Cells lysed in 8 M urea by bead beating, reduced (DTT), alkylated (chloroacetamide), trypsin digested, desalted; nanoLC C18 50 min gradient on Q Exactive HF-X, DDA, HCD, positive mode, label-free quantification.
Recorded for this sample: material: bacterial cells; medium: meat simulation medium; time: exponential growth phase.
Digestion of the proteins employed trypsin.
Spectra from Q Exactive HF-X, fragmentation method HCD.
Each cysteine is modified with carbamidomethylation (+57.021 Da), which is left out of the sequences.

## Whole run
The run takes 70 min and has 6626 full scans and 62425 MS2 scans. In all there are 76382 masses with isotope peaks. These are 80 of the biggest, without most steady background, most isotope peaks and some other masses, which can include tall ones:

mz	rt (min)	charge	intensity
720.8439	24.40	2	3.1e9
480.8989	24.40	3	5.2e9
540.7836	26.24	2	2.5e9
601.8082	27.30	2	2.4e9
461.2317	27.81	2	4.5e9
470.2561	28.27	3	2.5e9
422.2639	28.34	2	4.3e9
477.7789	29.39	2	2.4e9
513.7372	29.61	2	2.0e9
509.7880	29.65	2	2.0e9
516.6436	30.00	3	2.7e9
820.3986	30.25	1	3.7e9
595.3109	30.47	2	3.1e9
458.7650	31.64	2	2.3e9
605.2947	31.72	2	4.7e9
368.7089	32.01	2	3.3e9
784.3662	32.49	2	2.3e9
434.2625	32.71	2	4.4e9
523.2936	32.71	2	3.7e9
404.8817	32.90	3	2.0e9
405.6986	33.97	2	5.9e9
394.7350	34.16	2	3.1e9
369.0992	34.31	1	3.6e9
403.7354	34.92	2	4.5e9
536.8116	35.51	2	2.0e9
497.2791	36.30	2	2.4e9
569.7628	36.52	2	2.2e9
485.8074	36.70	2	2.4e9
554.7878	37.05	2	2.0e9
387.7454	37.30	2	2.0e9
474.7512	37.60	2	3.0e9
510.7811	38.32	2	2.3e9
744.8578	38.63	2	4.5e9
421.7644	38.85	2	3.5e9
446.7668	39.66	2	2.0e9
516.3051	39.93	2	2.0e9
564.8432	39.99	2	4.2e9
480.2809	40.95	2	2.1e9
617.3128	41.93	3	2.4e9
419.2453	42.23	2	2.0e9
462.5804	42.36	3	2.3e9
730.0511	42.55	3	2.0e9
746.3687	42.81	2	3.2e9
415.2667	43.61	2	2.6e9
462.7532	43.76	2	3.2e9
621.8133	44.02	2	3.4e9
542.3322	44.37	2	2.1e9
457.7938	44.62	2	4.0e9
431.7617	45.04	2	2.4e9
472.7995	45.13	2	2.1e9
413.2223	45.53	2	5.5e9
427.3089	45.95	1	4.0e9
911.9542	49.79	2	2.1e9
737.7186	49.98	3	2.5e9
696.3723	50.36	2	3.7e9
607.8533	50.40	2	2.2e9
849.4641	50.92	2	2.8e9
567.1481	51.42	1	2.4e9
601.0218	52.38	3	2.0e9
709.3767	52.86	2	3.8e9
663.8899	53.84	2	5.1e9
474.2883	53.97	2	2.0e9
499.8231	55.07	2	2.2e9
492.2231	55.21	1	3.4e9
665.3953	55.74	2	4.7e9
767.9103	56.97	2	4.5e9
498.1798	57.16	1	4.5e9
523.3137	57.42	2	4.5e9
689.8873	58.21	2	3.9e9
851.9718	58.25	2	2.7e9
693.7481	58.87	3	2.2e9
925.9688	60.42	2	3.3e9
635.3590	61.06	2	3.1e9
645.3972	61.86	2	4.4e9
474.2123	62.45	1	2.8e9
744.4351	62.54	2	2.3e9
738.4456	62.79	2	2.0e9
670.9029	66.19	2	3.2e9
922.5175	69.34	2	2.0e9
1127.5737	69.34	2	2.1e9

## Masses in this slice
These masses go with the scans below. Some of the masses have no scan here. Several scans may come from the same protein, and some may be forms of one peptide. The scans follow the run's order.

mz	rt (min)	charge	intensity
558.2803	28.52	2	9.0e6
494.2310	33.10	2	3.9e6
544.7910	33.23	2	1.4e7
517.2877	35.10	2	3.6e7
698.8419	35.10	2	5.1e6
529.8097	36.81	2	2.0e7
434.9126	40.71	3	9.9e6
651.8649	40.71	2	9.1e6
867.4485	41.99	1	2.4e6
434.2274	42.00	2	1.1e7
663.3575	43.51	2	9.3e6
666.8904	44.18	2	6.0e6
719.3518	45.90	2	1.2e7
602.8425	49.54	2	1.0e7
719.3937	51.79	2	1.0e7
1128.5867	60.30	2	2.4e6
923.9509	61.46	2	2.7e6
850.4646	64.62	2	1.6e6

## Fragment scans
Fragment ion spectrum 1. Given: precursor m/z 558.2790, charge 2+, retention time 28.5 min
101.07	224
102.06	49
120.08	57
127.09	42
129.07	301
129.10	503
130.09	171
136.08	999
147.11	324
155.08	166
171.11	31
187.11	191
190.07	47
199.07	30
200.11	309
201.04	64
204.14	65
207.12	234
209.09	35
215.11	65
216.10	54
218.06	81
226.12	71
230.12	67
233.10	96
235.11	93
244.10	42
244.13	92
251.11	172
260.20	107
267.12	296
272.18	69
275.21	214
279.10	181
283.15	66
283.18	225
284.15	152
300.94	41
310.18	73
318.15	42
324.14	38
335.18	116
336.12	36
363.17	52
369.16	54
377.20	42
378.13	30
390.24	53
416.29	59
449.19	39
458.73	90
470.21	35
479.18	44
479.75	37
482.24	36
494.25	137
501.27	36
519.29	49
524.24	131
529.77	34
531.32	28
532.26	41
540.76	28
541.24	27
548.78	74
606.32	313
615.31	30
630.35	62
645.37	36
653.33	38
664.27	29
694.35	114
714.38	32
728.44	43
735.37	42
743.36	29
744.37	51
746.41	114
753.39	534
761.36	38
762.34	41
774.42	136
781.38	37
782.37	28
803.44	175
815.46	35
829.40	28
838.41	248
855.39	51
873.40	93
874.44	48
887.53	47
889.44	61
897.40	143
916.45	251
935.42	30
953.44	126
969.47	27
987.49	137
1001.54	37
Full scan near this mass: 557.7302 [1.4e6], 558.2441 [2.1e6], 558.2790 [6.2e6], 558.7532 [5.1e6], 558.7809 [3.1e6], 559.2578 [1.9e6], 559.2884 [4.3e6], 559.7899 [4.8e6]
Candidate: GAAYFSEDKK
How sure: 0.99
Peak labels:
101.07 a2
102.06 imm(E)
120.08 imm(F)
129.07 b2
129.10 y1-H2O
130.09 y1-NH3
136.08 imm(Y)
147.11 y1
200.11 b3
207.12 int. AY-CO
235.11 int. AY
244.13 int. DK
275.21 y2
335.18 a4
363.17 b4
377.20 y6^2
390.24 y3
458.73 y7^2
494.25 y8^2
501.27 y4-H2O
519.29 y4
529.77 y9^2
606.32 y5
735.37 y6-H2O
753.39 y6
916.45 y7
987.49 y8

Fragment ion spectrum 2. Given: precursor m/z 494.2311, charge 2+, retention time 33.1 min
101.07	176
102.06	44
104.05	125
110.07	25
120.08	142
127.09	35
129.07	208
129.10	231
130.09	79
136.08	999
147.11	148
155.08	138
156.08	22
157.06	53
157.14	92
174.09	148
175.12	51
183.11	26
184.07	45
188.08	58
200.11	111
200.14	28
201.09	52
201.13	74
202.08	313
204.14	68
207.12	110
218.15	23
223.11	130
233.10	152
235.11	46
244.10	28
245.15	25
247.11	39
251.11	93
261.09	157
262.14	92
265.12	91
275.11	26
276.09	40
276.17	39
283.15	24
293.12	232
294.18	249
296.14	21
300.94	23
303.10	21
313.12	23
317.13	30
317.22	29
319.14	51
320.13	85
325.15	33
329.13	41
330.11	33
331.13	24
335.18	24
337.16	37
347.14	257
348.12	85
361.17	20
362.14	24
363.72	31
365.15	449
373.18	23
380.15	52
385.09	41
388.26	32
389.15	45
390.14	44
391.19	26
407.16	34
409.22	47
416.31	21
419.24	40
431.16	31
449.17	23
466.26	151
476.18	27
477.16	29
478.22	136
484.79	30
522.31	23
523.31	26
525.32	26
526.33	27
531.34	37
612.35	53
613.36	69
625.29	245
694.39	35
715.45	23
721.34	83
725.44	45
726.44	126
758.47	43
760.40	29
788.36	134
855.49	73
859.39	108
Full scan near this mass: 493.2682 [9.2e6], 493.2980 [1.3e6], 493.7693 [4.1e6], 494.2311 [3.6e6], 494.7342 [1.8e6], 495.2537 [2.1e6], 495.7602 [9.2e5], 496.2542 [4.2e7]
Compared with scan 1, the neutral mass is about 128.10 Da lighter. The peaks in common include that scan's b2, b3 and y1. Shifted by that mass: that scan's y3 to 262.14 (y2 here), y4 to 391.19 (y3 here), y5 to 478.22 (y4 here), y6 to 625.29 (y5 here), y7 to 788.36 (y6 here).
Candidate: GAAYFSEDK
How sure: 0.99
Peak labels:
101.07 a2
102.06 imm(E)
120.08 imm(F)
129.07 b2
129.10 y1-H2O
130.09 y1-NH3
136.08 imm(Y)
147.11 y1
200.11 b3
262.14 y2
373.18 y3-H2O
391.19 y3
478.22 y4
625.29 y5
788.36 y6
859.39 y7
Probably co-isolated: MELSHAIGK, 2+, precursor 493.27. Ions: y2 204.14, b2 261.09, y3 317.22, y4 388.26, y5 525.32, y6 612.35, y7 725.44

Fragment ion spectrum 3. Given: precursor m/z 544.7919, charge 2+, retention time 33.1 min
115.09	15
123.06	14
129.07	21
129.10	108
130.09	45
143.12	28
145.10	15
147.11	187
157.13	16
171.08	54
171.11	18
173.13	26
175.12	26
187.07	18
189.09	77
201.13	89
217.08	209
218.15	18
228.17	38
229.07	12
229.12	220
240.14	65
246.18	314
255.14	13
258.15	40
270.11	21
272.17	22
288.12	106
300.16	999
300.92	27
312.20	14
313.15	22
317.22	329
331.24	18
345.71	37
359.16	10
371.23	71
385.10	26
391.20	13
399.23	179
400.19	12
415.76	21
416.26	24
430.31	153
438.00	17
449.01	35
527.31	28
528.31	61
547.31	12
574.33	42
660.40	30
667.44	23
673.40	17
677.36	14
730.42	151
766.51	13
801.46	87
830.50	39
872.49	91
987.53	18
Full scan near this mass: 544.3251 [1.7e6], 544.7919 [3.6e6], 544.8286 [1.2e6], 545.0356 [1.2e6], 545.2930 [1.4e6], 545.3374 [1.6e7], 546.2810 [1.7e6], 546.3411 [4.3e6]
Candidate: TDAAGVNELAK
How sure: 0.99
Peak labels:
129.10 y1-H2O
130.09 y1-NH3
147.11 y1
189.09 a2
201.13 y2-NH3
217.08 b2
218.15 y2
270.11 b3-H2O
288.12 b3
331.24 y3
359.16 b4
400.19 int. GVNE
574.33 y5
673.40 y6
730.42 y7
801.46 y8
872.49 y9
987.53 y10

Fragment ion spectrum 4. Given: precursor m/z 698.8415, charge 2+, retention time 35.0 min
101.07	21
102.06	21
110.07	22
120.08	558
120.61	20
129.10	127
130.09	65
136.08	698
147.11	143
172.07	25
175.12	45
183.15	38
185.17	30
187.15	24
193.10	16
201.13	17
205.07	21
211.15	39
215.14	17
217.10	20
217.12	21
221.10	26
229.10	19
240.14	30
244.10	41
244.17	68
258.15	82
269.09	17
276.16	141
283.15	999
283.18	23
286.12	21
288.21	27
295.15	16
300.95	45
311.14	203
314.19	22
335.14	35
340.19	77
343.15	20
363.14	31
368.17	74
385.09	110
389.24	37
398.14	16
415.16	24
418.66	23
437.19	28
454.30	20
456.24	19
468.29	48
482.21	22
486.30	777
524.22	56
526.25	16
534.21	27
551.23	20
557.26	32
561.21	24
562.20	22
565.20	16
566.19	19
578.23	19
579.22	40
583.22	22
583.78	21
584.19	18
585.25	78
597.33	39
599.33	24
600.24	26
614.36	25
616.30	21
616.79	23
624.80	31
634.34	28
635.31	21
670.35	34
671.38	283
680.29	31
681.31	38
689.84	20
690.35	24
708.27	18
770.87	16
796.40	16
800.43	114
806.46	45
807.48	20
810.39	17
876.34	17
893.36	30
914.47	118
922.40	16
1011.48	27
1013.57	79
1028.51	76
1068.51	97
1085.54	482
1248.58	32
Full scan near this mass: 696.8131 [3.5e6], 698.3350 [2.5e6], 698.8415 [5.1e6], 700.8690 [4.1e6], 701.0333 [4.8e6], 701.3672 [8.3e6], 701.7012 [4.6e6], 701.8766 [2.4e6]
Candidate: FYGNNEGQPLEK selected as M+1
How sure: 0.99
Peak labels:
101.07 imm(Q)
102.06 imm(E)
120.08 imm(F)
129.10 y1-H2O
130.09 y1-NH3
136.08 imm(Y)
147.11 y1
172.07 int. GN
183.15 int. PL-CO
193.10 int. YG-CO
211.15 int. PL
221.10 int. YG
229.10 int. NN
244.10 int. NE
258.15 y2-H2O
276.16 y2
283.15 a2
286.12 int. GNN
311.14 b2
335.14 int. YGN
340.19 int. PLE
368.17 b3
389.24 y3
415.16 int. GNNE
468.29 y4-H2O
482.21 b4
486.30 y4
579.22 b5-NH3
597.33 y5-NH3
614.36 y5
616.30 y11-NH3^2
616.79 y11-NH3^2 M+1
624.80 y11^2
671.38 y6
708.27 b6-NH3
800.43 y7
893.36 b8-NH3
914.47 y8
1011.48 y9-NH3
1028.51 y9
1068.51 y10-NH3
1085.54 y10

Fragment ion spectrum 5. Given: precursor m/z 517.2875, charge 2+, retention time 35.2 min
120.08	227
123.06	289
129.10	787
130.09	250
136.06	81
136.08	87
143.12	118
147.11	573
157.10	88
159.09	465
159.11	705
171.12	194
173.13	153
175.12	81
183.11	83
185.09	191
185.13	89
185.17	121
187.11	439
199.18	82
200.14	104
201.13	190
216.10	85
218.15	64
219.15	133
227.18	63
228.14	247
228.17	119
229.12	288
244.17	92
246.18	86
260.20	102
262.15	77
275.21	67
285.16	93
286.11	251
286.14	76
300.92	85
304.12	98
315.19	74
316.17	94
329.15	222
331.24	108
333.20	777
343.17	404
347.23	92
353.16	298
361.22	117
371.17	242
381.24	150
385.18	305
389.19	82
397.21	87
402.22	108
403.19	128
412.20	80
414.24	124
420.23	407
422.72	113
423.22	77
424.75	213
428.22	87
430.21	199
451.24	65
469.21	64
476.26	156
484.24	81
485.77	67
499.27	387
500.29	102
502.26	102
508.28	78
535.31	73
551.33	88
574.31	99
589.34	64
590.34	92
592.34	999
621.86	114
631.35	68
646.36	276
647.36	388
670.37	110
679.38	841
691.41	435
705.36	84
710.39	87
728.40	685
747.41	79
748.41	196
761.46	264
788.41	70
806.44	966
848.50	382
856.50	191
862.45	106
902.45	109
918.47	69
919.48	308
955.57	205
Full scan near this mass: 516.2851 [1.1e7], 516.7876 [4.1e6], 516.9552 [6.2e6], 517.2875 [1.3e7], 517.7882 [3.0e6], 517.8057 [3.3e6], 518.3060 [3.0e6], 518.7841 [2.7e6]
Candidate: GGIDVGSTTVK
How sure: 0.99
Peak labels:
129.10 y1-H2O
130.09 y1-NH3
147.11 y1
200.14 a3
228.14 b3
228.17 y2-H2O
246.18 y2
286.14 int. GID
343.17 b4
347.23 y3
508.28 parent-H2O^2
535.31 y5
592.34 y6
691.41 y7
806.44 y8

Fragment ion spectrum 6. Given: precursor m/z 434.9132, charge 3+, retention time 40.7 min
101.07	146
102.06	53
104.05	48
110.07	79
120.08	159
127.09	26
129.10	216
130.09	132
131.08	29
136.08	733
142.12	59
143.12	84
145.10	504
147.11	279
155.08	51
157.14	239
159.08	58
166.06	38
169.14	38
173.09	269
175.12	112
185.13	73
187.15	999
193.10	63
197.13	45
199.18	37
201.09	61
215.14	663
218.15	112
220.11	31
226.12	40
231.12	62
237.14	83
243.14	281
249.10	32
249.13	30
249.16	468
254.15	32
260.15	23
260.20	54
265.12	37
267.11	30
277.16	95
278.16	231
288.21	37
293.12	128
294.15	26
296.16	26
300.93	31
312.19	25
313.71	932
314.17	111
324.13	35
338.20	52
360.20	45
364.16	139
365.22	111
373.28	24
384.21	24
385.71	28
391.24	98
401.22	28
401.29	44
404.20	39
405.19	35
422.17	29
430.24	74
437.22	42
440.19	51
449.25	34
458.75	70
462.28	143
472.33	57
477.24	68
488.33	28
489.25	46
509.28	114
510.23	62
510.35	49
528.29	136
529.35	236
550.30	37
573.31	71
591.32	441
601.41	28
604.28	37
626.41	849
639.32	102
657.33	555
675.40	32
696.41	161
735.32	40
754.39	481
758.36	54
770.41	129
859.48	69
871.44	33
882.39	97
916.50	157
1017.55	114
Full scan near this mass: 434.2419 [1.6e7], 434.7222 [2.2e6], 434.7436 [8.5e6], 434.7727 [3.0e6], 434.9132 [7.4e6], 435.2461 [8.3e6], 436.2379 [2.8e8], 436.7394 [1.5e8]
Candidate: TAITGYGEHLIK
How sure: 0.99
Peak labels:
102.06 imm(E)
110.07 imm(H)
129.10 y1-H2O
130.09 y1-NH3
136.08 imm(Y)
145.10 a2
147.11 y1
155.08 b2-H2O
173.09 b2
187.15 y3^2
260.20 y2
324.13 int. GEH
373.28 y3
430.24 y7^2
437.22 int. GEHL
458.75 y8^2
509.28 y9^2
510.35 y4
696.41 y6
859.48 y7
916.50 y8
1017.55 y9
Probably co-isolated: IYEALMK, 2+, precursor 434.24. Ions: b2 277.16, y2 278.16, y3 391.24, y4 462.28, b4 477.24, y5 591.32, y6 754.39

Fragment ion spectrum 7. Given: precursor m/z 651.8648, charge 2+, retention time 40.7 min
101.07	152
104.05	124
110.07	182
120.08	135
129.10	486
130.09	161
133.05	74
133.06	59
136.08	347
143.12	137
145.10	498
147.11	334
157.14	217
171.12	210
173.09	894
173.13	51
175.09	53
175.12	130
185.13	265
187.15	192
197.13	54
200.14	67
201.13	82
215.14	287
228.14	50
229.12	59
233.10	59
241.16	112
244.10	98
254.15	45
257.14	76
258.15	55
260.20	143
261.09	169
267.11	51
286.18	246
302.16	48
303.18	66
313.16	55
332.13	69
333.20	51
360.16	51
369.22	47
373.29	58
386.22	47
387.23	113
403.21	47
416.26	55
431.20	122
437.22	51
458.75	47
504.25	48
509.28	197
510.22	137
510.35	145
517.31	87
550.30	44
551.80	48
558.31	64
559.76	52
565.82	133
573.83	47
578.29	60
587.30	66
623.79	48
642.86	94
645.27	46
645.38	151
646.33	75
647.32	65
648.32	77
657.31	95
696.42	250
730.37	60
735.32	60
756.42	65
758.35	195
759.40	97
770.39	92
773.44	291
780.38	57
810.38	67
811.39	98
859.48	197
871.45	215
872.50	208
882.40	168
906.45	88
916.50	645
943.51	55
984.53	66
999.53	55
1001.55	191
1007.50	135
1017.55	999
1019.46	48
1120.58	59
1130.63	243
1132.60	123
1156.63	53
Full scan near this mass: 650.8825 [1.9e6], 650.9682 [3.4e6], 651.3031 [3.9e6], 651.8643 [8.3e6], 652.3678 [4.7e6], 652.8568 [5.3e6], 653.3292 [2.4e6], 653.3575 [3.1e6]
Same neutral mass as scan 6, at another charge and at about the same time. Recurring here: that scan's y3, y4, y6, y7, y8, y8^2, y9 and y9^2.
Candidate: TAITGYGEHLIK
How sure: 0.99
Peak labels:
110.07 imm(H)
129.10 y1-H2O
130.09 y1-NH3
136.08 imm(Y)
145.10 a2
147.11 y1
157.14 int. AI-CO
173.09 b2
185.13 int. AI
187.15 int. IT-CO
197.13 int. IT-H2O
215.14 int. IT
260.20 y2
267.11 int. EH
286.18 b3
369.22 b4-H2O
373.29 y3
387.23 b4
437.22 int. GEHL
458.75 y8^2
509.28 y9^2
510.35 y4
565.82 y10^2
642.86 parent-H2O^2
646.33 b7-H2O
696.42 y6
859.48 y7
916.50 y8
999.53 y9-H2O
1017.55 y9
1130.63 y10
Probably co-isolated: VAMEVQQTLQR, 2+, precursor 651.86. Ions: b2 171.12, y1 175.12, b3 302.16, y2 303.18, b4 431.20, y4 517.31, y5 645.38, y6 773.44, y7 872.50, y8 1001.55, y9 1132.60

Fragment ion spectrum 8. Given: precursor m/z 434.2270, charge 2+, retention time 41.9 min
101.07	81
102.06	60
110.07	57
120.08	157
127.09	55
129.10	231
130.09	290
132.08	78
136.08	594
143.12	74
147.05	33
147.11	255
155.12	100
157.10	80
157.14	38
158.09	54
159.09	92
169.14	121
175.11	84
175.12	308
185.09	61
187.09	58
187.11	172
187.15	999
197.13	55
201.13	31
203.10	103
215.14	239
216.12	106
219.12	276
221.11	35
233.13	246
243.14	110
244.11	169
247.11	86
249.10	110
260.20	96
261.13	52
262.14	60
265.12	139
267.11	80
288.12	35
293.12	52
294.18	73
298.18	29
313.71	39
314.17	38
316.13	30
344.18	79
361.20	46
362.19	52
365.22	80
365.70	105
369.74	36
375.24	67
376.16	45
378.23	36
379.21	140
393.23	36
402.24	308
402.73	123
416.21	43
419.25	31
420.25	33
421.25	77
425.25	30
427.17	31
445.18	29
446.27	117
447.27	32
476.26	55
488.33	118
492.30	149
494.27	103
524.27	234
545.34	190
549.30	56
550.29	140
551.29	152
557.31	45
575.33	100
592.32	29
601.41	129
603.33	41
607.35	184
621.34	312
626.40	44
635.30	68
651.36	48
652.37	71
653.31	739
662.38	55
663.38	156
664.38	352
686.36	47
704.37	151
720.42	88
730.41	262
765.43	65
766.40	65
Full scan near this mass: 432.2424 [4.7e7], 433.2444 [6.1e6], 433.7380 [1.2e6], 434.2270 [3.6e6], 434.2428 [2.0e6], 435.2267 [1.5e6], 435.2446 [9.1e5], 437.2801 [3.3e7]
Candidate: M[Oxidation]VEIGFR
How sure: 0.85
Peak labels:
102.06 imm(E)
120.08 imm(F)
158.09 y1-NH3
175.12 y1
219.12 a2
247.11 b2
361.20 y3-H2O
362.19 y3-NH3
376.16 b3
379.21 y3
492.30 y4
603.33 y5-H2O
621.34 y5
720.42 y6

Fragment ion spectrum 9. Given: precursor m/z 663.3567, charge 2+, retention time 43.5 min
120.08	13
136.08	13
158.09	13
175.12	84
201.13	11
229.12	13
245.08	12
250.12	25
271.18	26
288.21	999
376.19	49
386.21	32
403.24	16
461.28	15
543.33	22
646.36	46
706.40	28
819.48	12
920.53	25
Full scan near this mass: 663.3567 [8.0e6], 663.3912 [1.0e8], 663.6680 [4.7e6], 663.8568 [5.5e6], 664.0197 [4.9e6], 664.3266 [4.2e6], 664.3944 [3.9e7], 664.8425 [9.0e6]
Candidate: NYQTIYPIASR
How sure: 0.99
Peak labels:
136.08 imm(Y)
158.09 y1-NH3
175.12 y1
250.12 a2
543.33 y5
706.40 y6
819.48 y7
920.53 y8

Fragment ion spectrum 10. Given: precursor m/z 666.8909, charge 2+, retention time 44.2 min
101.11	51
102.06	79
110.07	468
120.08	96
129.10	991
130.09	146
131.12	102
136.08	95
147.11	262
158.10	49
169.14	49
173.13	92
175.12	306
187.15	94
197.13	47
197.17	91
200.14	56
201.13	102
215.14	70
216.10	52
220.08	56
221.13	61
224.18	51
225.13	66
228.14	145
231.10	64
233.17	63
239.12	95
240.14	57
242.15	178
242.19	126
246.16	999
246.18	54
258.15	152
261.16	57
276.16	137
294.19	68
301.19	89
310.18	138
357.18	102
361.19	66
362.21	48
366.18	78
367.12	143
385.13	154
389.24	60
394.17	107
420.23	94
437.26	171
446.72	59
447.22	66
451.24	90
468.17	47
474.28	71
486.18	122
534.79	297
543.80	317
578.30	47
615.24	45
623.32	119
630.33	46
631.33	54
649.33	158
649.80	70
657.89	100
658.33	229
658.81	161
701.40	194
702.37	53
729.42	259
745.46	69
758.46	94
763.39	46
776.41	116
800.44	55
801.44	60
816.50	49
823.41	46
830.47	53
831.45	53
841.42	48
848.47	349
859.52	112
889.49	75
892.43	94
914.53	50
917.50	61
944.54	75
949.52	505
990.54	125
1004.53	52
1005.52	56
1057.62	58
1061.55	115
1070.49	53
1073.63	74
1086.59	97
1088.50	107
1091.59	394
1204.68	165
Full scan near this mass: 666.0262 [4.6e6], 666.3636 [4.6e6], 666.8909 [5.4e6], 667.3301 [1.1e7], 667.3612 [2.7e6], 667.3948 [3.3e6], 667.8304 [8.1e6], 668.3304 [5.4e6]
Candidate: KLTTLNCLIEK
How sure: 0.99
Peak labels:
101.11 a1
102.06 imm(E)
129.10 y1-H2O
130.09 y1-NH3
147.11 y1
224.18 b2-H2O
242.19 b2
258.15 y2-H2O
276.16 y2
389.24 y3
657.89 parent-H2O^2
776.41 y6
831.45 b7
889.49 y7
944.54 b8
990.54 y8
1057.62 b9
1091.59 y9
1204.68 y10

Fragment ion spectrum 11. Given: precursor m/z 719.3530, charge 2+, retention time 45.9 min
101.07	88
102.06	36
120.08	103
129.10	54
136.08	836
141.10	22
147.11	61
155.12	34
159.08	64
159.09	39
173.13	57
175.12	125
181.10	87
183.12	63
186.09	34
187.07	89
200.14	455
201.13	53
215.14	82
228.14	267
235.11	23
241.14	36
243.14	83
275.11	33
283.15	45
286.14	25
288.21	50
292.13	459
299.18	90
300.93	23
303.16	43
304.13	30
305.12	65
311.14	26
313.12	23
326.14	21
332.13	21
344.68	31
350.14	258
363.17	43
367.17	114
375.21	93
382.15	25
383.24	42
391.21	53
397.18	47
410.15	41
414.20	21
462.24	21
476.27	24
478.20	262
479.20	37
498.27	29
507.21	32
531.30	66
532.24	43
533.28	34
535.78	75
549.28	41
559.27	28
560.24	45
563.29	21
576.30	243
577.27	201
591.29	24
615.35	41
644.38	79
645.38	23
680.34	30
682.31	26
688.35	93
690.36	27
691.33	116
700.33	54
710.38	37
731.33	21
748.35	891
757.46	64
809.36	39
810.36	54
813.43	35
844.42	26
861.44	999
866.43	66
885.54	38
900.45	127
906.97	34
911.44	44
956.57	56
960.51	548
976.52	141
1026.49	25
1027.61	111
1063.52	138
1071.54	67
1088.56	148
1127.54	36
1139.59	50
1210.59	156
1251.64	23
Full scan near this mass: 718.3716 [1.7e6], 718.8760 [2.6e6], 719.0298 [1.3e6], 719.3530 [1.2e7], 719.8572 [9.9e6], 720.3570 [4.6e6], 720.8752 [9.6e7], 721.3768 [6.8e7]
Candidate: DAYQVLGDCQLR
How sure: 0.99
Peak labels:
101.07 imm(Q)
136.08 imm(Y)
159.08 a2
175.12 y1
187.07 b2
235.11 int. AY
286.14 int. LGD
288.21 y2
292.13 int. YQ
332.13 b3-H2O
350.14 b3
363.17 int. AYQ
462.24 int. AYQV
478.20 b4
535.78 y9-H2O^2
549.28 a5
560.24 b5-NH3
576.30 y4
577.27 b5
690.36 b6
691.33 y5
731.33 y6-NH3
748.35 y6
844.42 y7-NH3
861.44 y7
960.51 y8
1071.54 y9-NH3
1088.56 y9
1251.64 y10
Probably co-isolated: NIFYSLSDDHVK, 2+, precursor 719.36. Ions: y1 147.11, b2 228.14, b3 375.21, y3 383.24, y4 498.27, y6 700.33, y7 813.43, y8 900.45, y9 1063.52, y10 1210.59

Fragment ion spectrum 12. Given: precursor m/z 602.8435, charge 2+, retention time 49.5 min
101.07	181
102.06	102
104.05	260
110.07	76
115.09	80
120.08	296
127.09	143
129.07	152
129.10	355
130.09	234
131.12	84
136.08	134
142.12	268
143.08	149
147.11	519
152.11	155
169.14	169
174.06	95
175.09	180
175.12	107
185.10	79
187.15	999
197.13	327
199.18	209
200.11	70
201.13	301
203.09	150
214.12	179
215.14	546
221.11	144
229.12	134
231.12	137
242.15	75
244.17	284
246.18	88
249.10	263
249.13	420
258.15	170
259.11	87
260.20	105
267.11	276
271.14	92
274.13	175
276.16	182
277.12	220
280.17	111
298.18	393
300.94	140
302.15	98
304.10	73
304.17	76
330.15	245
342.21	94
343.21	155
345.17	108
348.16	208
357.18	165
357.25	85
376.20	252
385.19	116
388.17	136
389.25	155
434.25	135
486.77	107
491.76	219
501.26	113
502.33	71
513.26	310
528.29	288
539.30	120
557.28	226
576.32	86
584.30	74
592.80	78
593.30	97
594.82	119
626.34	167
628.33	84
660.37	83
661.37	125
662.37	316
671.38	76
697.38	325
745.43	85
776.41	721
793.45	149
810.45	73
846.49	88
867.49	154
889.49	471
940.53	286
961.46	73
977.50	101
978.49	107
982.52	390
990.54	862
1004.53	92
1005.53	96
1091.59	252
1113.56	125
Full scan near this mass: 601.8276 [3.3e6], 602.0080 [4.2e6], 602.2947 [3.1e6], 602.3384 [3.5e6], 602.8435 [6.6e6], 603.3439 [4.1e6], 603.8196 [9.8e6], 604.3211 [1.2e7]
Against scan 10, this peptide measures about 128.09 Da lighter. Shared peaks include that scan's y1, y2, y3, y6, y7, y8 and y9.
Candidate: LTTLNCLIEK
How sure: 0.99
Peak labels:
102.06 imm(E)
129.10 y1-H2O
130.09 y1-NH3
147.11 y1
187.15 a2
197.13 b2-H2O
215.14 b2
258.15 y2-H2O
276.16 y2
298.18 b3-H2O
388.17 int. LNC
389.25 y3
486.77 y8-H2O^2
501.26 int. LNCL
502.33 y4
662.37 y5
776.41 y6
889.49 y7
990.54 y8
1091.59 y9

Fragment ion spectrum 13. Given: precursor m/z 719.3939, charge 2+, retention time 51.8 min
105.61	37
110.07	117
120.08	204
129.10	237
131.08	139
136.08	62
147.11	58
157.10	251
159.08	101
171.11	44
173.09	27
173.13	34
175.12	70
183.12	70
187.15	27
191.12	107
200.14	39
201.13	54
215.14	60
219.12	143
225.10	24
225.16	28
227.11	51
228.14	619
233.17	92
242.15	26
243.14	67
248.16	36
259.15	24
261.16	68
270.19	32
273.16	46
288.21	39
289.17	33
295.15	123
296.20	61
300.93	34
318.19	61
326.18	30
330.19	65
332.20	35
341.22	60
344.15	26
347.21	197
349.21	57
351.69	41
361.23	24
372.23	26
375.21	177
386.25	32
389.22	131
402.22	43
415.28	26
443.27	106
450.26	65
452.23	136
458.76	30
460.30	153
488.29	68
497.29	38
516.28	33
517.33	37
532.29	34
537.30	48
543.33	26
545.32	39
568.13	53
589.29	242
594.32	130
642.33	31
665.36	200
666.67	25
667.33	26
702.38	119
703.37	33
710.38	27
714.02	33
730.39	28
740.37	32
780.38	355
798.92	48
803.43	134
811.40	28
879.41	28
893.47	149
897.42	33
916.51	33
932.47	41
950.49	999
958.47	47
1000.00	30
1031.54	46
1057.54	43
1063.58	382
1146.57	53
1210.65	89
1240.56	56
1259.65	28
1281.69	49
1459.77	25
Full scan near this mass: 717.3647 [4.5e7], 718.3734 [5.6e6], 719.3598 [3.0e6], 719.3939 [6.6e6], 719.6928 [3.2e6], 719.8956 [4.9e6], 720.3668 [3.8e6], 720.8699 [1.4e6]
Candidate: GVAFLGIDAGSTTTK
How sure: 0.99
Peak labels:
120.08 imm(F)
129.10 a2
147.11 y1
157.10 b2
171.11 int. VA
191.12 int. AF-CO
200.14 a3
219.12 int. AF
228.14 b3
233.17 int. FL-CO
248.16 y2
261.16 int. FL
318.19 int. VAF
332.20 int. AFL
347.21 a4
349.21 y3
375.21 b4
389.22 int. AFLG
450.26 y4
460.30 a5
488.29 b5
532.29 y11^2
537.30 y5
545.32 b6
594.32 y6
665.36 y7
710.38 parent-H2O^2
780.38 y8
893.47 y9
932.47 y10-H2O
950.49 y10
1063.58 y11
1210.65 y12
1281.69 y13
Probably co-isolated: SATDNAHSIIDDLTIHYNR, 3+, precursor 719.36. Ions: b2 159.08, y1 175.12, y2 289.17, y3 452.23, y4 589.29, y5 702.38, y6 803.43, b9 897.42, y8 1031.54, y9 1146.57, b12 1240.56, y10 1259.65, y12 1459.77

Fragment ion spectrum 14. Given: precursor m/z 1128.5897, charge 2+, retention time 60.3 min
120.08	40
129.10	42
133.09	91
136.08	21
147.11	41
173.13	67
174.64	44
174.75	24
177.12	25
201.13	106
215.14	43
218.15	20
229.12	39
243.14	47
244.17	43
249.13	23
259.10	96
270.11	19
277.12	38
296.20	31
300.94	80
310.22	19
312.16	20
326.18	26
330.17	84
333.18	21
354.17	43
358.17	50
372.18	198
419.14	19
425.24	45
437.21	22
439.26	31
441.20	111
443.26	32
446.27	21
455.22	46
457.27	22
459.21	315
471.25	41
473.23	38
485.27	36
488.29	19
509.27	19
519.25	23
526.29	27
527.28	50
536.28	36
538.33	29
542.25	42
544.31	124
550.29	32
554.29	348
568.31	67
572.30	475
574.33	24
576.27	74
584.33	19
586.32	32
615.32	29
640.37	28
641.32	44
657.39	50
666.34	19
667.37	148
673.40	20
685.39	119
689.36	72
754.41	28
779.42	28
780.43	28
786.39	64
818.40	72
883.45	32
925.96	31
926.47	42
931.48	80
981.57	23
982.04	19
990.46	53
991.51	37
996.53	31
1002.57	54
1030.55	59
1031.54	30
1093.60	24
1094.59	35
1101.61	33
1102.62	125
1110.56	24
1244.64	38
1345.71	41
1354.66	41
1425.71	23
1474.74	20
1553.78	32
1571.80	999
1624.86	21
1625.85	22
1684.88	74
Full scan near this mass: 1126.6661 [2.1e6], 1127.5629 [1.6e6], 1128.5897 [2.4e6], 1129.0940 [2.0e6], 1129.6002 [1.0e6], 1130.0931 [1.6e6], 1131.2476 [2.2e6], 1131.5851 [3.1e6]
Candidate: TVEELIPETDVVIELGGEDAK
How sure: 0.99
Peak labels:
129.10 y1-H2O
147.11 y1
173.13 a2
201.13 b2
215.14 int. EL-CO
218.15 y2
229.12 int. VE
243.14 int. EL
259.10 int. EE
312.16 b3-H2O
330.17 b3
333.18 y3
354.17 int. EEL-H2O
358.17 int. VEE
372.18 int. EEL
441.20 b4-H2O
459.21 b4
471.25 int. VEEL
485.27 int. EELI
519.25 y5
542.25 int. PETDV
544.31 a5
554.29 b5-H2O
572.30 b5
576.27 y6
641.32 int. PETDVV
657.39 a6
667.37 b6-H2O
685.39 b6
689.36 y7
786.39 y15^2
818.40 y8
931.48 y9
1030.55 y10
1244.64 y12
1345.71 y13
1474.74 y14
1553.78 y15-H2O
1571.80 y15
1684.88 y16

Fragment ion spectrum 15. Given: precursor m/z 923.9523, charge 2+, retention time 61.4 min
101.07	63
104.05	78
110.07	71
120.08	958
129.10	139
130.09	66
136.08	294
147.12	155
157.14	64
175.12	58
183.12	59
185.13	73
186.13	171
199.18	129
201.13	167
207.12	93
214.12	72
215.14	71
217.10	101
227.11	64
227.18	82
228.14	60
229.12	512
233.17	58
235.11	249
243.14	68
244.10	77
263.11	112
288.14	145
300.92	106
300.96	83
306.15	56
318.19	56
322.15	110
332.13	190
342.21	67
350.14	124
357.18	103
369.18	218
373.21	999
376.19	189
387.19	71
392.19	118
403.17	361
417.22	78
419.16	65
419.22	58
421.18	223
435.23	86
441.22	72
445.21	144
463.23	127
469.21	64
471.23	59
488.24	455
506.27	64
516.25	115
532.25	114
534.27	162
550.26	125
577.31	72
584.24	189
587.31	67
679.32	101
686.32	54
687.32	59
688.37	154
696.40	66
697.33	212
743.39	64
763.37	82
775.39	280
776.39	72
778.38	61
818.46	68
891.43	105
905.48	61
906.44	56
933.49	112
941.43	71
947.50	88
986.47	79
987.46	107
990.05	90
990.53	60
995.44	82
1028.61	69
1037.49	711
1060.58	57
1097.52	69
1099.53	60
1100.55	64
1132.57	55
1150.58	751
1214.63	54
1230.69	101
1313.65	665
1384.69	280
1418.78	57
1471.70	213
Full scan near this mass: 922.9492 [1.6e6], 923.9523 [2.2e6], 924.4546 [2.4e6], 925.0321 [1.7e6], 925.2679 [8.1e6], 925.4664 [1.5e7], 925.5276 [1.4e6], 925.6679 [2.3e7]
Candidate: IDFSAYLDFSTVDPEK
How sure: 0.99
Peak labels:
120.08 imm(F)
129.10 y1-H2O
130.09 y1-NH3
136.08 imm(Y)
147.12 y1
201.13 a2
207.12 int. FS-CO
217.10 int. FS-H2O
227.11 int. PE
229.12 b2
235.11 int. FS
263.11 int. DF
288.14 int. FSA-H2O
306.15 int. FSA
322.15 int. SAY
332.13 int. DFS-H2O
350.14 int. DFS
373.21 y3
376.19 b3
392.19 int. YLD
421.18 int. DFSA
435.23 a4
445.21 b4-H2O
463.23 b4
469.21 int. FSAY
488.24 y4
506.27 a5
516.25 b5-H2O
534.27 b5
587.31 y5
679.32 b6-H2O
697.33 b6
775.39 y7
1037.49 y9
1132.57 y10-H2O
1150.58 y10
1313.65 y11
1384.69 y12
1471.70 y13

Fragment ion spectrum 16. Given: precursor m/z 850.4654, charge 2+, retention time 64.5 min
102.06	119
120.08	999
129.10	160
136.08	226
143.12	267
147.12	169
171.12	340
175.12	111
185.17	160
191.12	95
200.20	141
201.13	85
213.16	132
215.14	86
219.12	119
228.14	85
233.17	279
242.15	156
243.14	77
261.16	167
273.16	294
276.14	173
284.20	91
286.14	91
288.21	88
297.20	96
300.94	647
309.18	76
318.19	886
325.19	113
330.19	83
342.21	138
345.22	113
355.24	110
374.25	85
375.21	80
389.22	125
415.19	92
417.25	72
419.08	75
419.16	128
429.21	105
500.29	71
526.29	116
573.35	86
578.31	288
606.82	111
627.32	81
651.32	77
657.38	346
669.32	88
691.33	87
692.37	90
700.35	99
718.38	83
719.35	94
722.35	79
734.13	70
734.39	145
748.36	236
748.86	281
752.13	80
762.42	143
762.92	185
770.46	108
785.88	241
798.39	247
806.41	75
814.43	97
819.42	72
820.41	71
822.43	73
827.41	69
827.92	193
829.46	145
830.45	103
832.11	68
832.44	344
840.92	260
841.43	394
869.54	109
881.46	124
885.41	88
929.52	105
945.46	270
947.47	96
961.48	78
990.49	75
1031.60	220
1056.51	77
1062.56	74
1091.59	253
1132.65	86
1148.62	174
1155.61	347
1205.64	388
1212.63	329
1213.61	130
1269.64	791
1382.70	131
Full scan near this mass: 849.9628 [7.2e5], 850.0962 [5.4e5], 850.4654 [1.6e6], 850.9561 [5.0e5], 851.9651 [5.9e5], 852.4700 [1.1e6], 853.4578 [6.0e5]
Candidate: VAFLGGPLFFM[Oxidation]SELR
How sure: 0.90
Peak labels:
102.06 imm(E)
120.08 imm(F)
143.12 a2
171.12 b2
175.12 y1
228.14 int. LGG
288.21 y2
318.19 b3
325.19 int. LGGP
375.21 int. FLGG
389.22 int. AFLG
417.25 y3
578.31 y9^2
606.82 y10^2
651.32 y5
734.39 y6-CH4SO
798.39 y6
881.46 y7-CH4SO
945.46 y7
1031.60 b10-H2O
1148.62 y10-CH4SO
1155.61 y9
1205.64 y11-CH4SO
1212.63 y10
1269.64 y11

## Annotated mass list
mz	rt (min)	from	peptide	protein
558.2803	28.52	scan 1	GAAYFSEDKK	Acyl-CoA dehydratase activase-related protein (A0AAW9JT65)
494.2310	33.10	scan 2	GAAYFSEDK	Acyl-CoA dehydratase activase-related protein (A0AAW9JT65)
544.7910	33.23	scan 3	TDAAGVNELAK	Acyl-CoA dehydratase activase-related protein (A0AAW9JT65)
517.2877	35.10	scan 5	GGIDVGSTTVK	Acyl-CoA dehydratase activase-related protein (A0AAW9JT65)
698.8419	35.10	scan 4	FYGNNEGQPLEK selected as M+1	Acyl-CoA dehydratase activase-related protein (A0AAW9JT65)
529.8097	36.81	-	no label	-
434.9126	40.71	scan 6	TAITGYGEHLIK	Acyl-CoA dehydratase activase-related protein (A0AAW9JT65)
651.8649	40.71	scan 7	TAITGYGEHLIK	Acyl-CoA dehydratase activase-related protein (A0AAW9JT65)
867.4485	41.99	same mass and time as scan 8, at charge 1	M[Oxidation]VEIGFR	Methionine ABC transporter permease (A0AAW9JUG2)
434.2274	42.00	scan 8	M[Oxidation]VEIGFR	Methionine ABC transporter permease (A0AAW9JUG2)
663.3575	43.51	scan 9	NYQTIYPIASR	Acyl-CoA dehydratase activase-related protein (A0AAW9JT65)
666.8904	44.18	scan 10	KLTTLNCLIEK	Acyl-CoA dehydratase activase-related protein (A0AAW9JT65)
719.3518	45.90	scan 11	DAYQVLGDCQLR	Acyl-CoA dehydratase activase-related protein (A0AAW9JT65)
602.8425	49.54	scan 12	LTTLNCLIEK	Acyl-CoA dehydratase activase-related protein (A0AAW9JT65)
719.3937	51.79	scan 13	GVAFLGIDAGSTTTK	Acyl-CoA dehydratase activase-related protein (A0AAW9JT65)
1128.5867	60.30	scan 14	TVEELIPETDVVIELGGEDAK	Acyl-CoA dehydratase activase-related protein (A0AAW9JT65)
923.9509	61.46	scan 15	IDFSAYLDFSTVDPEK	Methionine ABC transporter permease (A0AAW9JUG2)
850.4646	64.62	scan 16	VAFLGGPLFFM[Oxidation]SELR	Acyl-CoA dehydratase activase-related protein (A0AAW9JT65)

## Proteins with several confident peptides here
- Scans 1, 2, 3, 4, 5, 6, 7, 9, 10, 11, 12, 13, 14 and 16: 13 peptides of Acyl-CoA dehydratase activase-related protein (RAK27_08975, A0AAW9JT65). These scans cover residues 7-17, 49-60, 89-109, 142-163, 211-225, 253-272, 319-333, 347-358 and 379-390 of its 1426 residues.
- Scans 8 and 15: 2 peptides of Methionine ABC transporter permease (RAK27_00450, A0AAW9JUG2). These scans cover residues 5-20 and 119-125 of its 229 residues.